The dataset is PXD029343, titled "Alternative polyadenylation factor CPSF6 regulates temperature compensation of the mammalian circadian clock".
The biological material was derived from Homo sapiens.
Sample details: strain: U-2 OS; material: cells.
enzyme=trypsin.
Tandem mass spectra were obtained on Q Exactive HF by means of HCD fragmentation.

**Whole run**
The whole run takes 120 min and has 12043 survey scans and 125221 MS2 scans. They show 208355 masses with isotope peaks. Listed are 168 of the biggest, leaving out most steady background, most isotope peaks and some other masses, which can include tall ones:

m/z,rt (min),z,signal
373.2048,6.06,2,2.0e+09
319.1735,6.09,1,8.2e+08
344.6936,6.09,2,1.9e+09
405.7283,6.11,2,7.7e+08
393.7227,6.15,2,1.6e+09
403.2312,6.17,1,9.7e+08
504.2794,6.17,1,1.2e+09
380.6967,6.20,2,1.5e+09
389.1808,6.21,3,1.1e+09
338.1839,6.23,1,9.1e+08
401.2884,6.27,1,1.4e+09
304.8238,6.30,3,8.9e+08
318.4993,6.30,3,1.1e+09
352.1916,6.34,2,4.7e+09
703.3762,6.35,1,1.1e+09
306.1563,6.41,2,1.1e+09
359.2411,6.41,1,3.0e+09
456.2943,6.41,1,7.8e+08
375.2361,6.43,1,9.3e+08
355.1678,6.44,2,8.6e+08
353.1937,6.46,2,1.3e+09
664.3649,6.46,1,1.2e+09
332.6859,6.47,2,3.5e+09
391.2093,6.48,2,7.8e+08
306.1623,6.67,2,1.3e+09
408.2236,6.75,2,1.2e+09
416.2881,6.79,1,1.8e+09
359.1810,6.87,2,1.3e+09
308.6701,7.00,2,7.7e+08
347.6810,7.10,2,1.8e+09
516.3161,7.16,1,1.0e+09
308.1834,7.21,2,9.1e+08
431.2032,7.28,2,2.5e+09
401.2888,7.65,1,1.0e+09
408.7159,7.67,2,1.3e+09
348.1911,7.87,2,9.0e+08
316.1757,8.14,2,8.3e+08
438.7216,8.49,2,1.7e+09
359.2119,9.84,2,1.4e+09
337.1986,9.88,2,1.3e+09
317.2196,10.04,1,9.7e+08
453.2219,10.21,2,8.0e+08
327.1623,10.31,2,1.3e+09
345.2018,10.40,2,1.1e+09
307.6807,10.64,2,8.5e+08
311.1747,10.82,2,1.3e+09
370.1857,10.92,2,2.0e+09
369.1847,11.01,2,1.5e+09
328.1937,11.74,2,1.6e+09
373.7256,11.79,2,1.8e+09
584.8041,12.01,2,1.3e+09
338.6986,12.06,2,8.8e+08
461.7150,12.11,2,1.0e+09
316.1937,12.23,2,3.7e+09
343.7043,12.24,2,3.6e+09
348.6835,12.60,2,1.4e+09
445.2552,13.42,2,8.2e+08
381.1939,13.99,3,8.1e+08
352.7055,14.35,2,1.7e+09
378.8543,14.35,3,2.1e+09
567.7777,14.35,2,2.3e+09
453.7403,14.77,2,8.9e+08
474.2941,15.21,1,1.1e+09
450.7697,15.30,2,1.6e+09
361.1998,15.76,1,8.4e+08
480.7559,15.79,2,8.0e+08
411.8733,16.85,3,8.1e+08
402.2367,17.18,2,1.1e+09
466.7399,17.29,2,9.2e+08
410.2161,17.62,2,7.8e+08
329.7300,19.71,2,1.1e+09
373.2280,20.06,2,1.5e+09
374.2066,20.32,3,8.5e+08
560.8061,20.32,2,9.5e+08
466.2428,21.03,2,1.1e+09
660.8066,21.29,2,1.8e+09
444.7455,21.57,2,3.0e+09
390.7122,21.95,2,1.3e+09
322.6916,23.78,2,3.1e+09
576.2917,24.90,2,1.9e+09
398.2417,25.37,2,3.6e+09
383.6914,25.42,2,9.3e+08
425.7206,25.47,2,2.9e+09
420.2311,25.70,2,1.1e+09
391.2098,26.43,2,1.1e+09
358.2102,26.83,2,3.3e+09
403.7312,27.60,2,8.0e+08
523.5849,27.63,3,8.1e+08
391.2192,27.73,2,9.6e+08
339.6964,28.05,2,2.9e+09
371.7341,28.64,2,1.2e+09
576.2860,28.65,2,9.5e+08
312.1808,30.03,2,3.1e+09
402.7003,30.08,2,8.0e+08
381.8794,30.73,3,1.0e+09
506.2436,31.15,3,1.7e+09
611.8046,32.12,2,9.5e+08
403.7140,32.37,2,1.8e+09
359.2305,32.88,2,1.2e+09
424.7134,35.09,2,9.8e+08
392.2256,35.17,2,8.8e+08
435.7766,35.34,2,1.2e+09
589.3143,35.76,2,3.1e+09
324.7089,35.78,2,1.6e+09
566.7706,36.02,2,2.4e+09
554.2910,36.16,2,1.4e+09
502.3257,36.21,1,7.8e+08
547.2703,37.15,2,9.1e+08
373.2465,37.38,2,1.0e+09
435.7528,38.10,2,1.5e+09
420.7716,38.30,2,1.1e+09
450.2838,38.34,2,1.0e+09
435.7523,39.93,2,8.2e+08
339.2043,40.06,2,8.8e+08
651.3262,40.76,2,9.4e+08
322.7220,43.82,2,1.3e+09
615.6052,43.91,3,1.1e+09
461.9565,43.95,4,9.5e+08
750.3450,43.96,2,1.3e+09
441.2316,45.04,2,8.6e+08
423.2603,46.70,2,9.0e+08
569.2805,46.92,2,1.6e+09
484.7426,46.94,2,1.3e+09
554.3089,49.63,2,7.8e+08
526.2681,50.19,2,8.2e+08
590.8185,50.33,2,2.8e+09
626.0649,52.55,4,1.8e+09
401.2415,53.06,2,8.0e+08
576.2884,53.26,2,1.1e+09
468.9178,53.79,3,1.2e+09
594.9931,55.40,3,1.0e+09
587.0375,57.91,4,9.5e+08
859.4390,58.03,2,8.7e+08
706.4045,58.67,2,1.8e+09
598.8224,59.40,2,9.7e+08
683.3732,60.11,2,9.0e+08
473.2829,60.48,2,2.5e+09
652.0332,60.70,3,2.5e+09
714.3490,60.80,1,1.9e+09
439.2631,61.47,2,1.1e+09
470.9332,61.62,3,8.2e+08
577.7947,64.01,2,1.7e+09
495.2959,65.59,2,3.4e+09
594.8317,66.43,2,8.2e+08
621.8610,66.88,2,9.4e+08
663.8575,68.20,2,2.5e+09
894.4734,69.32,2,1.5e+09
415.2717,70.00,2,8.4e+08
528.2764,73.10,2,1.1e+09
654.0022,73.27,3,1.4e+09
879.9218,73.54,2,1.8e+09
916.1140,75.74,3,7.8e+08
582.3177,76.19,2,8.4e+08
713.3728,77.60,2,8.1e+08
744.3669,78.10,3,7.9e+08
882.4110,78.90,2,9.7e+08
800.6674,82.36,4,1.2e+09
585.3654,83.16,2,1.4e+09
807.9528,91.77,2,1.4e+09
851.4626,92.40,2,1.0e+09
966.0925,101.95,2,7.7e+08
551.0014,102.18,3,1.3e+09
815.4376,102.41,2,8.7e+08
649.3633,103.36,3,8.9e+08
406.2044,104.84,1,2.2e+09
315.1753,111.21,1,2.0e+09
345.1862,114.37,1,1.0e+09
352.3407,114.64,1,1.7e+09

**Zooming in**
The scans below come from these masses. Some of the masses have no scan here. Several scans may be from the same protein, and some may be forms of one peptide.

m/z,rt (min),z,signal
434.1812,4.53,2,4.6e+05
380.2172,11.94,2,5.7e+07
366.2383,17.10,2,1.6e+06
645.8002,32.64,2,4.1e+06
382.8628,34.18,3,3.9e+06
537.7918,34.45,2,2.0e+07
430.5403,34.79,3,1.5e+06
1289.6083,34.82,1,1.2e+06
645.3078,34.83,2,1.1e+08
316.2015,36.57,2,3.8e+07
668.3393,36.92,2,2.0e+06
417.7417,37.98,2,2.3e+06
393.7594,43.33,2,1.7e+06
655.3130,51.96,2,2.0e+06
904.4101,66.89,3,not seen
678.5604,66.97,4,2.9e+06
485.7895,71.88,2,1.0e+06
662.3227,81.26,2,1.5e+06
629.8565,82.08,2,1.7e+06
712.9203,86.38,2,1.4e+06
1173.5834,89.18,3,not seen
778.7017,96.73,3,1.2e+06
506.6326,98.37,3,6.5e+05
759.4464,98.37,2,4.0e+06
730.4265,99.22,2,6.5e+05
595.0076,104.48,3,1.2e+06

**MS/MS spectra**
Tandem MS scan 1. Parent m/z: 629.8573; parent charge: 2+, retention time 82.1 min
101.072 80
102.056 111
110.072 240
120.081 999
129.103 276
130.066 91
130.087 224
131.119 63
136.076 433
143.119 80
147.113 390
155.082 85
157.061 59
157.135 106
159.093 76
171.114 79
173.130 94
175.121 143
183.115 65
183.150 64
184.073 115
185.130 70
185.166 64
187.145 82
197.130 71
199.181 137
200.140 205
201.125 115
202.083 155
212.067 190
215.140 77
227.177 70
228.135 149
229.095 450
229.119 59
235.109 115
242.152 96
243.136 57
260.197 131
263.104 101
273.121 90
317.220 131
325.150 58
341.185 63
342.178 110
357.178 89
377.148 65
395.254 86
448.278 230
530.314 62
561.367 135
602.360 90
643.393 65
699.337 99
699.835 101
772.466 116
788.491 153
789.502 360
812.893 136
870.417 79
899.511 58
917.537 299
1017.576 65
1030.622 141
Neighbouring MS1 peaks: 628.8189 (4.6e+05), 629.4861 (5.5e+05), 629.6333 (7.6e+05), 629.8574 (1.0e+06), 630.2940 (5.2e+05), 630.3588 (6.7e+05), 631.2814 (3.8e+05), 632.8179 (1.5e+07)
Call: NNIENLISTLK
Estimated confidence: 99%
Source protein: Dystonin (DST, Q03001)
What each peak is:
- 102.056: immonium E
- 129.103: y1-H2O
- 130.087: y1-NH3
- 147.113: y1
- 212.067: b2-NH3
- 229.095: b2
- 260.197: y2
- 325.150: b3-NH3
- 342.178: b3
- 357.178: internal NIE
- 448.278: y4
- 561.367: y5
- 788.491: y7
- 899.511: y8-H2O
- 917.537: y8
- 1030.622: y9

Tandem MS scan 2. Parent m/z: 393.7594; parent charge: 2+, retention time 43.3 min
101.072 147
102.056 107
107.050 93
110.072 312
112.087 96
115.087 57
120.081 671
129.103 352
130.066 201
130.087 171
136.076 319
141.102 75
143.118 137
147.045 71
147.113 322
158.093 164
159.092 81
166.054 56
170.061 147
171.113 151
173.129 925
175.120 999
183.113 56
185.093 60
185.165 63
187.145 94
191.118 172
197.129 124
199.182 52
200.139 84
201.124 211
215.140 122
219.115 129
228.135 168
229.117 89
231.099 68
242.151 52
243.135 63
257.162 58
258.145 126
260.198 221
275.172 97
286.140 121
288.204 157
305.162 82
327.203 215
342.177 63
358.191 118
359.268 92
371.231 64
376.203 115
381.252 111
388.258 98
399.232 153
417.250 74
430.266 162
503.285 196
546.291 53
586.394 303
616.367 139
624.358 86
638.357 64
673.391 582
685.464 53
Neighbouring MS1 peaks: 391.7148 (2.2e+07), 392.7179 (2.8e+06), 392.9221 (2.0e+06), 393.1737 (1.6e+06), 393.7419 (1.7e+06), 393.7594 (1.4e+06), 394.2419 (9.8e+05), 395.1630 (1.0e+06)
Call: TVVVLQK
Estimated confidence: 80%
Close rivals: another sequence or form [20%]
What each peak is:
- 101.072: immonium Q
- 129.103: y1-H2O
- 130.087: y1-NH3
- 147.113: y1
- 173.129: a2
- 183.113: b2-H2O
- 201.124: b2
- 257.162: y2-H2O
- 258.145: y2-NH3
- 275.172: y2
- 371.231: y3-NH3
- 381.252: b4-H2O
- 388.258: y3
- 586.394: y5
- 685.464: y6

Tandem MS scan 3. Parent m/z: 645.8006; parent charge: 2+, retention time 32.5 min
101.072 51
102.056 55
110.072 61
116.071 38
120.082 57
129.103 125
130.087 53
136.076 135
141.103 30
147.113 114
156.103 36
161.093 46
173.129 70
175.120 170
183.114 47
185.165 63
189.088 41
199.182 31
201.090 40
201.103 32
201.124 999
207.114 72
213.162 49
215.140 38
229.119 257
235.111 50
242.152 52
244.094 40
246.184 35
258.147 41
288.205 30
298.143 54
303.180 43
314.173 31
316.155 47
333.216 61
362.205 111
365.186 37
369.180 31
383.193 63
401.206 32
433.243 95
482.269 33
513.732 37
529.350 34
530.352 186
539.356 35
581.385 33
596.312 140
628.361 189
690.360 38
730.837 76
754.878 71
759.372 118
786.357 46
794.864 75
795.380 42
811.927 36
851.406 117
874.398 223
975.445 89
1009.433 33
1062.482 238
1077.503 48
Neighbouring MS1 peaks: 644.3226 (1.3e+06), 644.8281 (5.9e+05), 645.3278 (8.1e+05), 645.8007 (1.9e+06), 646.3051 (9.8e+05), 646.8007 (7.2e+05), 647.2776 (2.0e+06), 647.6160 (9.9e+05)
Call: DISTN(+0.98)YYASQK
Estimated confidence: 99%
Source protein: Endoplasmin (HSP90B1, P14625)
What each peak is:
- 101.072: immonium Q
- 129.103: y1-H2O
- 130.087: y1-NH3
- 136.076: immonium Y
- 147.113: y1
- 161.093: internal ST-CO
- 189.088: internal ST
- 201.124: a2
- 207.114: internal YA-CO
- 229.119: b2
- 235.111: internal YA
- 258.147: y2-NH3
- 298.143: b3-H2O
- 316.155: b3
- 362.205: y3
- 433.243: y4
- 596.312: y5
- 759.372: y6
- 874.398: y7
- 975.445: y8
- 1062.482: y9

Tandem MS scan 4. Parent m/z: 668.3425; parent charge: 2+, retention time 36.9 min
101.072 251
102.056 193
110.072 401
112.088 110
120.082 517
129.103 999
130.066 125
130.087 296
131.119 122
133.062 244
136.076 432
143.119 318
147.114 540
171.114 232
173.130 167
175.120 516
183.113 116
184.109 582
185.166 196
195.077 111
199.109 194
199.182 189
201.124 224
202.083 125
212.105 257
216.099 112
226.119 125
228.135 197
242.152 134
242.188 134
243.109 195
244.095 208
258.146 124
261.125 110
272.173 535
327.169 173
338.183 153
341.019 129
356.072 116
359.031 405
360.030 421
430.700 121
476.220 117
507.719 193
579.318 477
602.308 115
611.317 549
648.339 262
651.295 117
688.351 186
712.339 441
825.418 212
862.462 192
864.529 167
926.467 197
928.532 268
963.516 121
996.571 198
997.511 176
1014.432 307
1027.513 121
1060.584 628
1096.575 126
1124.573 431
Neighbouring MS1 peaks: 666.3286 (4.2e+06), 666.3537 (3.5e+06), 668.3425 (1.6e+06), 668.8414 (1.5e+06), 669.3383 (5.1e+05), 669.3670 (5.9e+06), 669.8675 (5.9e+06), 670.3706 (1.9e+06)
Call: NPPTTIGM(+15.99)M(+15.99)TLK
Estimated confidence: 99%
Source protein: Telomeric repeat-binding factor 2 (TERF2, Q15554)
What each peak is:
- 129.103: y1-H2O
- 130.087: y1-NH3
- 147.114: y1
- 184.109: a2
- 195.077: b2-NH3
- 212.105: b2
- 242.188: y2-H2O
- 579.318: y11-CH4SO 2+
- 602.308: y11-H2O 2+
- 611.317: y11 2+
- 648.339: y6-CH4SO
- 712.339: y6
- 825.418: y7
- 926.467: y8
- 963.516: y9-CH4SO
- 1027.513: y9
- 1124.573: y10

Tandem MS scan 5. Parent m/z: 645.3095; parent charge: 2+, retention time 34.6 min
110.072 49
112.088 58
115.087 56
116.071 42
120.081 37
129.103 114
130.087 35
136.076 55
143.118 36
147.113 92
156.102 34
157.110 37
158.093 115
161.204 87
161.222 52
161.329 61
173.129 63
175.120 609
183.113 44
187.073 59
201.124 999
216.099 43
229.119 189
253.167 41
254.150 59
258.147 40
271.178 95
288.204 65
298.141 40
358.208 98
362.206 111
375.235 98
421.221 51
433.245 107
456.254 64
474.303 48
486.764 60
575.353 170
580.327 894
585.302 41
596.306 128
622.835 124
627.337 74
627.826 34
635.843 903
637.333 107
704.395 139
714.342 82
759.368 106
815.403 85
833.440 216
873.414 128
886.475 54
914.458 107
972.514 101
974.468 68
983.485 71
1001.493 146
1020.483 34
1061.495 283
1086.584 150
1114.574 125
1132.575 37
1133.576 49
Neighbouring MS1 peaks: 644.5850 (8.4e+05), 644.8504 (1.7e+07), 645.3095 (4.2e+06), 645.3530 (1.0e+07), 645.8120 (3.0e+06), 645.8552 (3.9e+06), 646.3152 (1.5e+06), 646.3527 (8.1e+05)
Compared with scan 3, the neutral mass is about 0.98 Da lighter. Recurring here: that scan's b2, y1, y3, y4, y5 and y6. Shifted by that mass: scan 3's y7 to 873.414, y8 to 974.468, y9 to 1061.495.
Call: DISTNYYASQK
Estimated confidence: 99%
Source protein: Endoplasmin (HSP90B1, P14625)
What each peak is:
- 129.103: y1-H2O
- 130.087: y1-NH3
- 136.076: immonium Y
- 147.113: y1
- 201.124: a2
- 229.119: b2
- 258.147: y2-NH3
- 298.141: b3-H2O
- 362.206: y3
- 433.245: y4
- 596.306: y5
- 759.368: y6
- 873.414: y7
- 974.468: y8
- 1061.495: y9
Probably co-isolated: EGIREETVSLR [z=2] - y1 175.120, b2 187.073, y2 288.204, y3 375.235, y4 474.303, y5 575.353, b5 585.302, y6 704.395, b6 714.342, y7 833.440, b8 914.458, b9 1001.493, b10 1114.574

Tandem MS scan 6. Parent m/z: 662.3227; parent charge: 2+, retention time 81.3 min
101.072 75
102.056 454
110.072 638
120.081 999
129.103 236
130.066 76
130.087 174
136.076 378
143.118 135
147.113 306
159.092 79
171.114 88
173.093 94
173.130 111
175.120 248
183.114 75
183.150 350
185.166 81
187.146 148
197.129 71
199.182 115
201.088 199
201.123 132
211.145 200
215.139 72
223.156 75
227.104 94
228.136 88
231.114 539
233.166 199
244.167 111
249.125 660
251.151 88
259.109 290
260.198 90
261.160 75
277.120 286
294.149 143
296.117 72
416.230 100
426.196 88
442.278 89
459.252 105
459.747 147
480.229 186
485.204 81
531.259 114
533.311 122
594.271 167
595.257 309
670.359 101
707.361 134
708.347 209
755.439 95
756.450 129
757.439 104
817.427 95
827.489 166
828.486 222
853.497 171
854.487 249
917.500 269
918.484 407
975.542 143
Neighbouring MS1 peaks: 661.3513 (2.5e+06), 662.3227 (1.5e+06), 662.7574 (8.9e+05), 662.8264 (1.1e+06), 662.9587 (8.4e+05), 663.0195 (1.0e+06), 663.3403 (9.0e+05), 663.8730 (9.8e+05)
Call: EFEPLLN(+0.98)WM(+15.99)K
Estimated confidence: 95%
Source protein: Endoplasmin (HSP90B1, P14625)
What each peak is:
- 102.056: a1
- 120.081: immonium F
- 129.103: y1-H2O
- 130.087: y1-NH3
- 147.113: y1
- 159.092: immonium W
- 249.125: a2
- 259.109: b2-H2O
- 277.120: b2
- 294.149: y2
- 416.230: y3-CH4SO
- 459.747: y7 2+
- 480.229: y3
- 485.204: b4-H2O
- 531.259: y4-CH4SO
- 595.257: y4
- 708.347: y5
- 854.487: y7-CH4SO
- 918.484: y7

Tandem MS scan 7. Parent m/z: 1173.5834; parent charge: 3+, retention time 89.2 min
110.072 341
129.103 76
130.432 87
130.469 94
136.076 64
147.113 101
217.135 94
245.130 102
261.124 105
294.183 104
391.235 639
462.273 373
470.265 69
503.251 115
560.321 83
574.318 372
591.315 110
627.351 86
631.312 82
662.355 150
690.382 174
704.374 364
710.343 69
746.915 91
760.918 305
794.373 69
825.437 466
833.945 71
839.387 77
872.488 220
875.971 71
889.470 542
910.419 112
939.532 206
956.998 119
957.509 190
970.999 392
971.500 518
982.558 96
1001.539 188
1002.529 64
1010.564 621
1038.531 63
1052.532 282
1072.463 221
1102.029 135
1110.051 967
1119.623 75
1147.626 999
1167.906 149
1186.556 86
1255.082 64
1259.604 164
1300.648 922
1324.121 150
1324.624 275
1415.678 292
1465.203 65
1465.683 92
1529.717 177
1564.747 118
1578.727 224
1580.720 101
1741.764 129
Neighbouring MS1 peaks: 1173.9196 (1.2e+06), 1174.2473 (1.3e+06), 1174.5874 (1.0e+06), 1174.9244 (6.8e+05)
Call: RIEVEQALAHPYLEQYYDPSDEPIAEAPFK
Estimated confidence: 99%
Source protein: Mitogen-activated protein kinase 1 (MAPK1, P28482)
What each peak is:
- 110.072: immonium H
- 129.103: y1-H2O
- 136.076: immonium Y
- 147.113: y1
- 217.135: internal PF-CO
- 245.130: internal PF
- 261.124: internal PY
- 294.183: y2
- 391.235: y3
- 462.273: y4
- 470.265: b8 2+
- 503.251: internal PYLE
- 574.318: b10 2+
- 591.315: y5
- 627.351: b5
- 631.312: internal PYLEQ
- 662.355: y6
- 704.374: b12 2+
- 760.918: b13 2+
- 794.373: internal PYLEQY
- 825.437: b14 2+
- 872.488: y8
- 889.470: b15 2+
- 939.532: b8
- 970.999: b16 2+
- 971.500: b16 2+ iso1
- 1001.539: y9
- 1010.564: b9
- 1052.532: b17 2+
- 1110.051: b18 2+
- 1119.623: a10
- 1147.626: b10
- 1167.906: precursor-NH3 3+
- 1186.556: y20 2+
- 1255.082: y21 2+
- 1259.604: b21 2+
- 1300.648: y12
- 1324.121: b22 2+
- 1324.624: b22 2+ iso1
- 1415.678: y13
- 1564.747: b27 2+
- 1578.727: y14

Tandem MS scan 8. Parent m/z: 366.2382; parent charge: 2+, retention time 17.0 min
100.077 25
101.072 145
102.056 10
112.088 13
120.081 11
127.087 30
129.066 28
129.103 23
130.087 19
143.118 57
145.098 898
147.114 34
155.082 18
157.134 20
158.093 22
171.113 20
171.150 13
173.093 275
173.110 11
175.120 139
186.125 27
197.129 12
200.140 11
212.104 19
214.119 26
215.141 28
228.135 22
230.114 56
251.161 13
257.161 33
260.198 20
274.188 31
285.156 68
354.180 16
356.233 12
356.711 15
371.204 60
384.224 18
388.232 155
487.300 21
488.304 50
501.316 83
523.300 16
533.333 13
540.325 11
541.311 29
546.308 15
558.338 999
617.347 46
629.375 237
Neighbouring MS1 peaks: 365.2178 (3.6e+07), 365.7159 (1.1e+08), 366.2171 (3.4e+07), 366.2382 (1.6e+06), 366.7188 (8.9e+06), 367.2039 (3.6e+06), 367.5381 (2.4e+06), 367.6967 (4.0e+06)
Call: VVTTAIK
Estimated confidence: 90%
Source protein: Dystonin (DST, Q03001)
What each peak is:
- 129.103: y1-H2O
- 130.087: y1-NH3
- 147.114: y1
- 171.150: a2
- 260.198: y2
- 533.333: y5
Probably co-isolated: TAGINVR [z=2] - b2 173.093, y1 175.120, b3 230.114, y2 274.188, y3 388.232, y4 501.316, y5 558.338, y6 629.375

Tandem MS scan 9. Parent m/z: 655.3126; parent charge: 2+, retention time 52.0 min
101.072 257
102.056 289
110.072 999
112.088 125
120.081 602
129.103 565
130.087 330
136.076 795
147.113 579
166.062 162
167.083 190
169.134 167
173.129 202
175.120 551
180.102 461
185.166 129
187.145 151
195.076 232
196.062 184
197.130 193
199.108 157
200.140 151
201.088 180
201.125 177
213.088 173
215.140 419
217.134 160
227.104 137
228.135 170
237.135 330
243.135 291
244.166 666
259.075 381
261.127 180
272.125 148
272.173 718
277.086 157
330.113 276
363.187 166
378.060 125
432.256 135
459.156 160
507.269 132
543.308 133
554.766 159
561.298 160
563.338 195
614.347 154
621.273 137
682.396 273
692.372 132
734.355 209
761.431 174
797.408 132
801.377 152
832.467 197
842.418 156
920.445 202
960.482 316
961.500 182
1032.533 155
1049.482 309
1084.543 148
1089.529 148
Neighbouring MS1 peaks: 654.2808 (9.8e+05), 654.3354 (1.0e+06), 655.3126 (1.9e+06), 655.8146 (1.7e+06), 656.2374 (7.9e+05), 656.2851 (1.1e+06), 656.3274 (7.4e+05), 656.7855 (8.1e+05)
Call: LM(+15.99)EWLEESEK
Estimated confidence: 85%
Close rivals: another sequence or form [15%]
Source protein: Dystonin (DST, Q03001)
What each peak is:
- 102.056: immonium E
- 129.103: y1-H2O
- 130.087: y1-NH3
- 147.113: y1
- 197.130: b2-CH4SO
- 261.127: b2
- 363.187: y3
- 621.273: y5
- 734.355: y6
- 920.445: y7
- 1049.482: y8

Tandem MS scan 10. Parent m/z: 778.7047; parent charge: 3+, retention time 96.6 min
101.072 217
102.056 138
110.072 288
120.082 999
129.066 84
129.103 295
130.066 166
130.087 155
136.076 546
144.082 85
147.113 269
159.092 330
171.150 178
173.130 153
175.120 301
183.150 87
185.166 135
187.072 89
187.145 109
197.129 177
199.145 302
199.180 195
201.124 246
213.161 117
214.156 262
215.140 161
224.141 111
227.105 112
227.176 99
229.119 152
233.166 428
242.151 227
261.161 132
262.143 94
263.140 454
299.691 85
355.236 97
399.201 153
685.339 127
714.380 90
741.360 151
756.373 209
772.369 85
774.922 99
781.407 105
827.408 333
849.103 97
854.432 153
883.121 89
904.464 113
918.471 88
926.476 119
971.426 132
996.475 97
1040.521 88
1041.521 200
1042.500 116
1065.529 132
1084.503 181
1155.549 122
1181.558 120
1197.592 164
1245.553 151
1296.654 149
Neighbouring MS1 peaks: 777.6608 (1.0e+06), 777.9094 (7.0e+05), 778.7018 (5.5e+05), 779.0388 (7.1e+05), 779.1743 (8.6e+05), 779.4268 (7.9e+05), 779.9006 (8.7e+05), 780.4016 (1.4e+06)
Call: IFGEDEVELM(+15.99)NWLNEVHDK via the M+1 peak
Estimated confidence: 85%
Close rivals: another sequence or form [15%]
Source protein: Dystonin (DST, Q03001)
What each peak is:
- 102.056: immonium E
- 110.072: immonium H
- 120.082: immonium F
- 129.103: y1-H2O
- 130.087: y1-NH3
- 147.113: y1
- 159.092: immonium W
- 233.166: a2
- 261.161: b2
- 262.143: y2
- 399.201: y3
- 741.360: y6
- 772.369: y12 2+
- 1040.521: y8
- 1041.521: y8 iso1

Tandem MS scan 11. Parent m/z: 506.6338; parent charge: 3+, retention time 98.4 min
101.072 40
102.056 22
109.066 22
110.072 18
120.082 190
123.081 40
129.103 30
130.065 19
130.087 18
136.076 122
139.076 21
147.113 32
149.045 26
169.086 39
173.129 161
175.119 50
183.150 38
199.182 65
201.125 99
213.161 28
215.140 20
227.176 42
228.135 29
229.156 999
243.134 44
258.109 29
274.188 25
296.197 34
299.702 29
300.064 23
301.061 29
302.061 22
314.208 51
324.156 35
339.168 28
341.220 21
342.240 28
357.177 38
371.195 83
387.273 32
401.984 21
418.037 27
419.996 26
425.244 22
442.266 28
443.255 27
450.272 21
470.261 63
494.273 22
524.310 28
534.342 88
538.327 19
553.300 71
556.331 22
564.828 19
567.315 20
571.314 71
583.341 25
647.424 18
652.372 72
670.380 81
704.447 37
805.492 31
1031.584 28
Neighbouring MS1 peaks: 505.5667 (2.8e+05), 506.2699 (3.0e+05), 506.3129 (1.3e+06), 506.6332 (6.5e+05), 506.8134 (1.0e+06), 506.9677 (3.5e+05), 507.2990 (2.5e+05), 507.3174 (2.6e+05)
Call: LLYPPETGLFLVR
Estimated confidence: 99%
Source protein: Tyrosine-protein kinase CSK (CSK, P41240)
What each peak is:
- 102.056: immonium E
- 120.082: immonium F
- 136.076: immonium Y
- 175.119: y1
- 199.182: a2
- 227.176: b2
- 274.188: y2
- 324.156: internal PPE
- 387.273: y3
- 534.342: y4
- 564.828: y10 2+
- 647.424: y5
- 704.447: y6
- 805.492: y7
- 1031.584: y9

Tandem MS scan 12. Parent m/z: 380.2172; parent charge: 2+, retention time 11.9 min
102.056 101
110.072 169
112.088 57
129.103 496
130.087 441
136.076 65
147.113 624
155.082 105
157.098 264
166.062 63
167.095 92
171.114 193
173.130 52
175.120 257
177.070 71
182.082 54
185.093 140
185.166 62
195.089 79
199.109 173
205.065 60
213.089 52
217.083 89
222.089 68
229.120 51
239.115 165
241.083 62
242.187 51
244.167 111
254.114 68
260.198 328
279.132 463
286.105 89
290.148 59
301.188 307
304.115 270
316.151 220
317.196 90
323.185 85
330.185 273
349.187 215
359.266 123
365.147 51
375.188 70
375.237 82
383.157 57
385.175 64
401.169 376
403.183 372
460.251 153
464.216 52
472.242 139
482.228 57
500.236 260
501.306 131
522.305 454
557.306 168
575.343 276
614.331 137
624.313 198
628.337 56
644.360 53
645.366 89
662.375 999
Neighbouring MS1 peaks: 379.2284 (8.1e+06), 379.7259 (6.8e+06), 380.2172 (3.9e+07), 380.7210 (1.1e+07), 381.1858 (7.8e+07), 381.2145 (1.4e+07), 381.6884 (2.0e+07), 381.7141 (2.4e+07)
Call: PSSEVIK
Estimated confidence: 80%
Close rivals: another sequence or form [20%]
What each peak is:
- 102.056: immonium E
- 129.103: y1-H2O
- 130.087: y1-NH3
- 147.113: y1
- 157.098: a2
- 185.093: b2
- 242.187: y2-H2O
- 254.114: b3-H2O
- 260.198: y2
- 286.105: internal SSE-H2O
- 304.115: internal SSE
- 316.151: internal SEV
- 359.266: y3
- 383.157: b4-H2O
- 401.169: b4
- 403.183: internal SSEV
- 472.242: a5
- 482.228: b5-H2O
- 500.236: b5
- 575.343: y5
- 644.360: y6-H2O
- 662.375: y6

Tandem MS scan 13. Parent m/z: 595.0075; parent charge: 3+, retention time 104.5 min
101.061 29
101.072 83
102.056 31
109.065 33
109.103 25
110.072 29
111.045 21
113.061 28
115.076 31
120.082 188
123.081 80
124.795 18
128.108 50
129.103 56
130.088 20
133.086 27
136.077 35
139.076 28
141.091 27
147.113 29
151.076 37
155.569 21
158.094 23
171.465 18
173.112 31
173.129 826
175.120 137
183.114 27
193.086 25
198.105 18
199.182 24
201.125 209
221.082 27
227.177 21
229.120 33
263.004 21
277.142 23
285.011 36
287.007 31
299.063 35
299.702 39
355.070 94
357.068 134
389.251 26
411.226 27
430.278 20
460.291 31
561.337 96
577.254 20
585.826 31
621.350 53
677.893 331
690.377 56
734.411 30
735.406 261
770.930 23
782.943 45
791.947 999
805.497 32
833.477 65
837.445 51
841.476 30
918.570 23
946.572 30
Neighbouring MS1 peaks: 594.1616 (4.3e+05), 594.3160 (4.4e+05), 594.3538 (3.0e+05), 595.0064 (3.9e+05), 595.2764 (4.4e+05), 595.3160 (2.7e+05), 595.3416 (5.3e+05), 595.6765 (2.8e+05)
Call: unassigned

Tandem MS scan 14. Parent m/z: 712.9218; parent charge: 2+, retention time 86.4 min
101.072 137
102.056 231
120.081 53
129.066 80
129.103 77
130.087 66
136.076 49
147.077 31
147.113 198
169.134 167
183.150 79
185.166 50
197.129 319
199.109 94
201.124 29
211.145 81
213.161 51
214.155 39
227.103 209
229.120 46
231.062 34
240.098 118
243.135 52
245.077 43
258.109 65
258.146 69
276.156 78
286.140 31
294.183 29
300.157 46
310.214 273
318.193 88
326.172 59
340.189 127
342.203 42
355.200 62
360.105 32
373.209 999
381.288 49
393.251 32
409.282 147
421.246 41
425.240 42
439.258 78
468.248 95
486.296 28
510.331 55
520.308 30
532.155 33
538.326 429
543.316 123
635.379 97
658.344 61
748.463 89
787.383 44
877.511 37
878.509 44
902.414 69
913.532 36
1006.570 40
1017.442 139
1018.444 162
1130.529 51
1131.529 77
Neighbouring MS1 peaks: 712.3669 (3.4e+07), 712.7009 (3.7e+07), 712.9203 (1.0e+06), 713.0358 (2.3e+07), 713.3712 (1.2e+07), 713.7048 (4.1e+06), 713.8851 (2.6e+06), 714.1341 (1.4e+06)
Call: no confident match

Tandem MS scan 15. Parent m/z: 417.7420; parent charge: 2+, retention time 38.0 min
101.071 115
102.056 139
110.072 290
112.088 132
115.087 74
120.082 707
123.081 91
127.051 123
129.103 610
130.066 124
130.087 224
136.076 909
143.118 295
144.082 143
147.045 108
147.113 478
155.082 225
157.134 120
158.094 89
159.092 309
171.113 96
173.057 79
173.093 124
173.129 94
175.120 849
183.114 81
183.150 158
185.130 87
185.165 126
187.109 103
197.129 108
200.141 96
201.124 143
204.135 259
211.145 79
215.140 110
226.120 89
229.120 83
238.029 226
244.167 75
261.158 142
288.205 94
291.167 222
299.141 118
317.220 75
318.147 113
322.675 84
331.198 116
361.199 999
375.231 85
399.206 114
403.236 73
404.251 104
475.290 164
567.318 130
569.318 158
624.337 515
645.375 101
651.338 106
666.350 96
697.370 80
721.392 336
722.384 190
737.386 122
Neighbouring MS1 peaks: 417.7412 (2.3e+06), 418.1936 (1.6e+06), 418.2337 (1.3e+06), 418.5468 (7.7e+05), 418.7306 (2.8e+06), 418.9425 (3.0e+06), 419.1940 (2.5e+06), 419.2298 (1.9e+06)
Call: LPGYLSGK
Estimated confidence: 99%
Source protein: Dystonin (DST, Q03001)
What each peak is:
- 129.103: y1-H2O
- 130.087: y1-NH3
- 136.076: immonium Y
- 147.113: y1
- 183.150: a2
- 187.109: y2-NH3
- 204.135: y2
- 211.145: b2
- 291.167: y3
- 318.147: internal PGY
- 361.199: y7 2+
- 404.251: y4
- 567.318: y5
- 624.337: y6
- 721.392: y7

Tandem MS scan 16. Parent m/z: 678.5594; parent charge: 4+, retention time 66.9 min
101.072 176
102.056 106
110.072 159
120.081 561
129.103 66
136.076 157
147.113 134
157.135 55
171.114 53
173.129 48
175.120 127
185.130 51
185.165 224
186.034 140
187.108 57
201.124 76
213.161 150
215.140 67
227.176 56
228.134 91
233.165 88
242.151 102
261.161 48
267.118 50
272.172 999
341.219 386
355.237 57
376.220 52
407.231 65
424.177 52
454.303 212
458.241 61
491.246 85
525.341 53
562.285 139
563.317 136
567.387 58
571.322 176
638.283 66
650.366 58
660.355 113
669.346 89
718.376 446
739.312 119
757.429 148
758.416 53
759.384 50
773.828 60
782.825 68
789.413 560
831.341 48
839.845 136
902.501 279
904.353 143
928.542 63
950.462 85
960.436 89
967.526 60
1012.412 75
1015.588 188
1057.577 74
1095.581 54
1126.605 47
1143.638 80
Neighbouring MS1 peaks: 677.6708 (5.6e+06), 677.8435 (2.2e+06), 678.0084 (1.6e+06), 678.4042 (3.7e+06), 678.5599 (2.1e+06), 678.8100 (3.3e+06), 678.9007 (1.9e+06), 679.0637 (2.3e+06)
Call: HNNDTQHIWESDSNEFSVIADPR
Estimated confidence: 99%
Source protein: Endoplasmin (HSP90B1, P14625)
What each peak is:
- 101.072: immonium Q
- 102.056: immonium E
- 110.072: immonium H
- 120.081: immonium F
- 175.120: y1
- 272.172: y2
- 424.177: b7 2+
- 458.241: y4
- 571.322: y5
- 638.283: b10 2+
- 739.312: b12 2+
- 757.429: y7
- 773.828: b13-H2O 2+
- 782.825: b13 2+
- 831.341: b14-NH3 2+
- 839.845: b14 2+
- 960.436: b8
- 1012.412: b17-H2O 2+
Probably co-isolated: IVQLLAGVADQTK [z=2] - y1 147.113, b2 213.161, b3 341.219, y3 376.220, b4 454.303, y4 491.246, y5 562.285, b5 567.387, y7 718.376, y8 789.413, y9 902.501, y10 1015.588, y11 1143.638

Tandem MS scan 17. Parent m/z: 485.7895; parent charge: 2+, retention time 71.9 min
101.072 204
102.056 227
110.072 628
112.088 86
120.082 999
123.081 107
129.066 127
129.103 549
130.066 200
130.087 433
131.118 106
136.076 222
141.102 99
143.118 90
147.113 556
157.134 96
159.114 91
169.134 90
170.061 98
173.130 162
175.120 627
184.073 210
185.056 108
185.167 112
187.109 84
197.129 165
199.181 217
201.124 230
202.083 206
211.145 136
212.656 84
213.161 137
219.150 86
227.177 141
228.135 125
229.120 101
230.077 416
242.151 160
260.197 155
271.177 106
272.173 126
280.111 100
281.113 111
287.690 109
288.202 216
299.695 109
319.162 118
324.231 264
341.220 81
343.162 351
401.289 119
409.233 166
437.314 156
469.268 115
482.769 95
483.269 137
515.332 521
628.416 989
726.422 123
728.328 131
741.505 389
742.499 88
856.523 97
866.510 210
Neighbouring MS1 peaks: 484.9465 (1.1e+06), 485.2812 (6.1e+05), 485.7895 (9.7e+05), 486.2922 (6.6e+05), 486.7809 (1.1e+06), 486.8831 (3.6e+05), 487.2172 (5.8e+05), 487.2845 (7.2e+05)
Call: NDLLNIIR
Estimated confidence: 99%
Source protein: Telomeric repeat-binding factor 2 (TERF2, Q15554)
What each peak is:
- 112.088: immonium R-NH3
- 175.120: y1
- 202.083: a2
- 230.077: b2
- 271.177: y2-NH3
- 288.202: y2
- 341.220: internal LLN
- 343.162: b3
- 401.289: y3
- 515.332: y4
- 628.416: y5
- 741.505: y6
- 856.523: y7

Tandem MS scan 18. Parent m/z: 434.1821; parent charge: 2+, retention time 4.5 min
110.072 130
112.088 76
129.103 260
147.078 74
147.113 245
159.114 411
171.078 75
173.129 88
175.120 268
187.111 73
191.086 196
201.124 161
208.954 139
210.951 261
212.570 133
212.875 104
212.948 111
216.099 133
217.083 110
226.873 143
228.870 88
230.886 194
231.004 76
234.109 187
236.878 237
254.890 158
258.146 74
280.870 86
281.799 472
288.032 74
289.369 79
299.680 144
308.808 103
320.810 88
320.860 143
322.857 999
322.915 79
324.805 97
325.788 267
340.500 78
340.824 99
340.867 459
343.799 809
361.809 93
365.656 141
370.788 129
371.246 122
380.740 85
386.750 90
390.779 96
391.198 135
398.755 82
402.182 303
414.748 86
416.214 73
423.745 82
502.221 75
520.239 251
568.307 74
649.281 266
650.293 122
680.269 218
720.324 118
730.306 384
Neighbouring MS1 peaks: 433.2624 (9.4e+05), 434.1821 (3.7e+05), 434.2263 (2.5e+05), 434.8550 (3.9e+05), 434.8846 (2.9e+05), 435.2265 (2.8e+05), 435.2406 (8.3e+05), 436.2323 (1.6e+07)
Call: M(+15.99)AEESER
Estimated confidence: 90%
Source protein: Merlin (NF2, P35240)
What each peak is:
- 112.088: immonium R-NH3
- 175.120: y1
- 191.086: a2
- 391.198: y3
- 402.182: precursor-CH4SO 2+
- 520.239: y4
- 649.281: y5
- 720.324: y6

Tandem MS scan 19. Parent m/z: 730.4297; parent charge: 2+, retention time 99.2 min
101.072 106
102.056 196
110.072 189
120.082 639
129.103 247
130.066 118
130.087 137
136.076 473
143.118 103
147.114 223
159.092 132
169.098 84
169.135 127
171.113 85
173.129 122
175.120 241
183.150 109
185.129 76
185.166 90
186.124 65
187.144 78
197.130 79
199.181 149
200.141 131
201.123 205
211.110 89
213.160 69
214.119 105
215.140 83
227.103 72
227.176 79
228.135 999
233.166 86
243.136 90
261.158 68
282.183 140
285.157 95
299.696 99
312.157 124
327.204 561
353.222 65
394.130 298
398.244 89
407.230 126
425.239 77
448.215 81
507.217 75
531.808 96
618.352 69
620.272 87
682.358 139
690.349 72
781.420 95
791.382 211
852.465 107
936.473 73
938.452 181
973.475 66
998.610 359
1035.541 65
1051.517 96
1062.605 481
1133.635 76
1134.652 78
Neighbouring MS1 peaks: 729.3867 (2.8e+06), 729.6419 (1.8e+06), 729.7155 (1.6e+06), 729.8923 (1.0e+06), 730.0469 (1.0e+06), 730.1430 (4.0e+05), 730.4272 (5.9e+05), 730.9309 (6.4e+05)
Call: LNVAPLAVFQM(+15.99)LK
Estimated confidence: 90%
Source protein: Mitotic-spindle organizing protein 2A (MZT2A, Q6P582) (or a close relative)
What each peak is:
- 101.072: immonium Q
- 120.082: immonium F
- 129.103: y1-H2O
- 130.087: y1-NH3
- 147.114: y1
- 200.141: a2
- 211.110: b2-NH3
- 228.135: b2
- 282.183: internal APL
- 285.157: internal NVA
- 327.204: b3
- 353.222: internal APLA
- 398.244: b4
- 407.230: y3
- 531.808: y9 2+
- 682.358: y5
- 781.420: y6
- 852.465: y7
- 998.610: y9-CH4SO
- 1062.605: y9
- 1133.635: y10

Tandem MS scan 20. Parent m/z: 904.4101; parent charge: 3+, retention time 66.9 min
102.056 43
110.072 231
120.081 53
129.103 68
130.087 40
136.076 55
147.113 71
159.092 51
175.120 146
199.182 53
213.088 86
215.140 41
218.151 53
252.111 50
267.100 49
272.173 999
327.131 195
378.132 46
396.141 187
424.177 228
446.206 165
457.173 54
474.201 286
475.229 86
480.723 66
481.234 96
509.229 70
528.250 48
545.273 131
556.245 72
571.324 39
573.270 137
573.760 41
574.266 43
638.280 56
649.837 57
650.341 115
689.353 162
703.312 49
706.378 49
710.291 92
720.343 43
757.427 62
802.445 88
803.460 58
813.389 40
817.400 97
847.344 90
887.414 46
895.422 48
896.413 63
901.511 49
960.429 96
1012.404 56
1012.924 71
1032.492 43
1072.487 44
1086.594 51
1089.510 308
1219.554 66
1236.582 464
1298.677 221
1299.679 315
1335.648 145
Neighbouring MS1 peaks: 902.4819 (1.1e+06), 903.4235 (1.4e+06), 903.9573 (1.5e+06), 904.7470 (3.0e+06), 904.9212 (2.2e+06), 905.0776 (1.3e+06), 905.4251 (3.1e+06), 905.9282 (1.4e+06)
The same neutral mass as scan 16, at another charge and at about the same time. Recurring here: that scan's b7 2+, b8, b10 2+, y1, y2, y5 and y7.
Call: HNNDTQHIWESDSNEFSVIADPR
Estimated confidence: 90%
Source protein: Endoplasmin (HSP90B1, P14625)
What each peak is:
- 102.056: immonium E
- 110.072: immonium H
- 120.081: immonium F
- 159.092: immonium W
- 175.120: y1
- 252.111: b2
- 272.173: y2
- 424.177: b7 2+
- 480.723: b8 2+
- 571.324: y5
- 573.760: b9 2+
- 574.266: b9 2+ iso1
- 638.280: b10 2+
- 710.291: b6
- 757.427: y7
- 847.344: b7
- 960.429: b8
- 1012.404: b17-H2O 2+
- 1012.924: b17-NH3 2+

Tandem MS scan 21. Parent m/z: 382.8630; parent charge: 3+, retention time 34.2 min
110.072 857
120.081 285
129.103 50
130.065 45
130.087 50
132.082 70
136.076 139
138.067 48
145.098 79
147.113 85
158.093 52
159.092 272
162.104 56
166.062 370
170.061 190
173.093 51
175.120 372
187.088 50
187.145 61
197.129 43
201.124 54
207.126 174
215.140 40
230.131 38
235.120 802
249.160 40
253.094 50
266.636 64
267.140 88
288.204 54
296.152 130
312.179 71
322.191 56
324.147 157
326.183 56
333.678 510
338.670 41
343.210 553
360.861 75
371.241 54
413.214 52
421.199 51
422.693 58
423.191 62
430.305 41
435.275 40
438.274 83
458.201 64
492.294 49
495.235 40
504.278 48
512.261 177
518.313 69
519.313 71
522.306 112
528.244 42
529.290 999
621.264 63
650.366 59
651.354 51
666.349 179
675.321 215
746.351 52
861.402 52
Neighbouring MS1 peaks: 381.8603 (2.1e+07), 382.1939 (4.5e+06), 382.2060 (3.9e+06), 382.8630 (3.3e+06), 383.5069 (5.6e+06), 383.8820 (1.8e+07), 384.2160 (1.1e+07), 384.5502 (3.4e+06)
Call: ITAWYAEHR
Estimated confidence: 99%
Source protein: Merlin (NF2, P35240)
What each peak is:
- 110.072: immonium H
- 136.076: immonium Y
- 158.093: y1-NH3
- 159.092: immonium W
- 175.120: y1
- 187.145: a2
- 197.129: b2-H2O
- 215.140: b2
- 312.179: y2
- 422.693: y6-NH3 2+
- 423.191: y6-NH3 2+ iso1
- 495.235: y4-NH3
- 512.261: y4
- 675.321: y5
- 861.402: y6

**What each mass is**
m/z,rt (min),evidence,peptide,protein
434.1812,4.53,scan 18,M(+15.99)AEESER,NF2
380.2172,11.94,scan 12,PSSEVIK (uncertain),-
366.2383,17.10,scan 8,VVTTAIK,DST
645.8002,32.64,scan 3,DISTN(+0.98)YYASQK,HSP90B1
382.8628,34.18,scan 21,ITAWYAEHR,NF2
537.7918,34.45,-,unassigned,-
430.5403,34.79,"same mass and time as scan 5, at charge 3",DISTNYYASQK,HSP90B1
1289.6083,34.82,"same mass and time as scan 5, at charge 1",DISTNYYASQK,HSP90B1
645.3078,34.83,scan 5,DISTNYYASQK,HSP90B1
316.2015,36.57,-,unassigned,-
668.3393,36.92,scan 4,NPPTTIGM(+15.99)M(+15.99)TLK,TERF2
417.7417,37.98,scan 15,LPGYLSGK,DST
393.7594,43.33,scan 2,TVVVLQK (uncertain),-
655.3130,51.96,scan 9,LM(+15.99)EWLEESEK,DST
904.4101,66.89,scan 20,HNNDTQHIWESDSNEFSVIADPR,HSP90B1
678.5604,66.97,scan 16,HNNDTQHIWESDSNEFSVIADPR,HSP90B1
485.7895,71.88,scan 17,NDLLNIIR,TERF2
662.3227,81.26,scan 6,EFEPLLN(+0.98)WM(+15.99)K,HSP90B1
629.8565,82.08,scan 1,NNIENLISTLK,DST
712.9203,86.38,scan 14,unassigned,-
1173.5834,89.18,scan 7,RIEVEQALAHPYLEQYYDPSDEPIAEAPFK,MAPK1
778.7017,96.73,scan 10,IFGEDEVELM(+15.99)NWLNEVHDK via the M+1 peak,DST
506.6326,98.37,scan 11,LLYPPETGLFLVR,CSK
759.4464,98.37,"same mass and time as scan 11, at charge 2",LLYPPETGLFLVR,CSK
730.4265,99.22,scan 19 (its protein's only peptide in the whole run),LNVAPLAVFQM(+15.99)LK,MZT2A (or a close relative) (rests on one peptide)
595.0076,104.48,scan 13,unassigned,-

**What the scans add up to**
- Scans 1, 8, 9, 10 and 15: 5 peptides of Dystonin (DST, Q03001). These scans cover residues 1206-1216, 3754-3760, 5614-5632, 6716-6725 and 7453-7460 of its 7570 residues.
- Scans 3, 5, 6, 16 and 20: 3 peptides of Endoplasmin (HSP90B1, P14625). These scans cover residues 215-237, 614-623 and 672-682 of its 803 residues.
- Scans 4 and 17: 2 peptides of Telomeric repeat-binding factor 2 (TERF2, Q15554). These scans cover residues 235-242 and 320-331 of its 542 residues.
- Scans 18 and 21: 2 peptides of Merlin (NF2, P35240). These scans cover residues 188-196 and 440-446 of its 595 residues.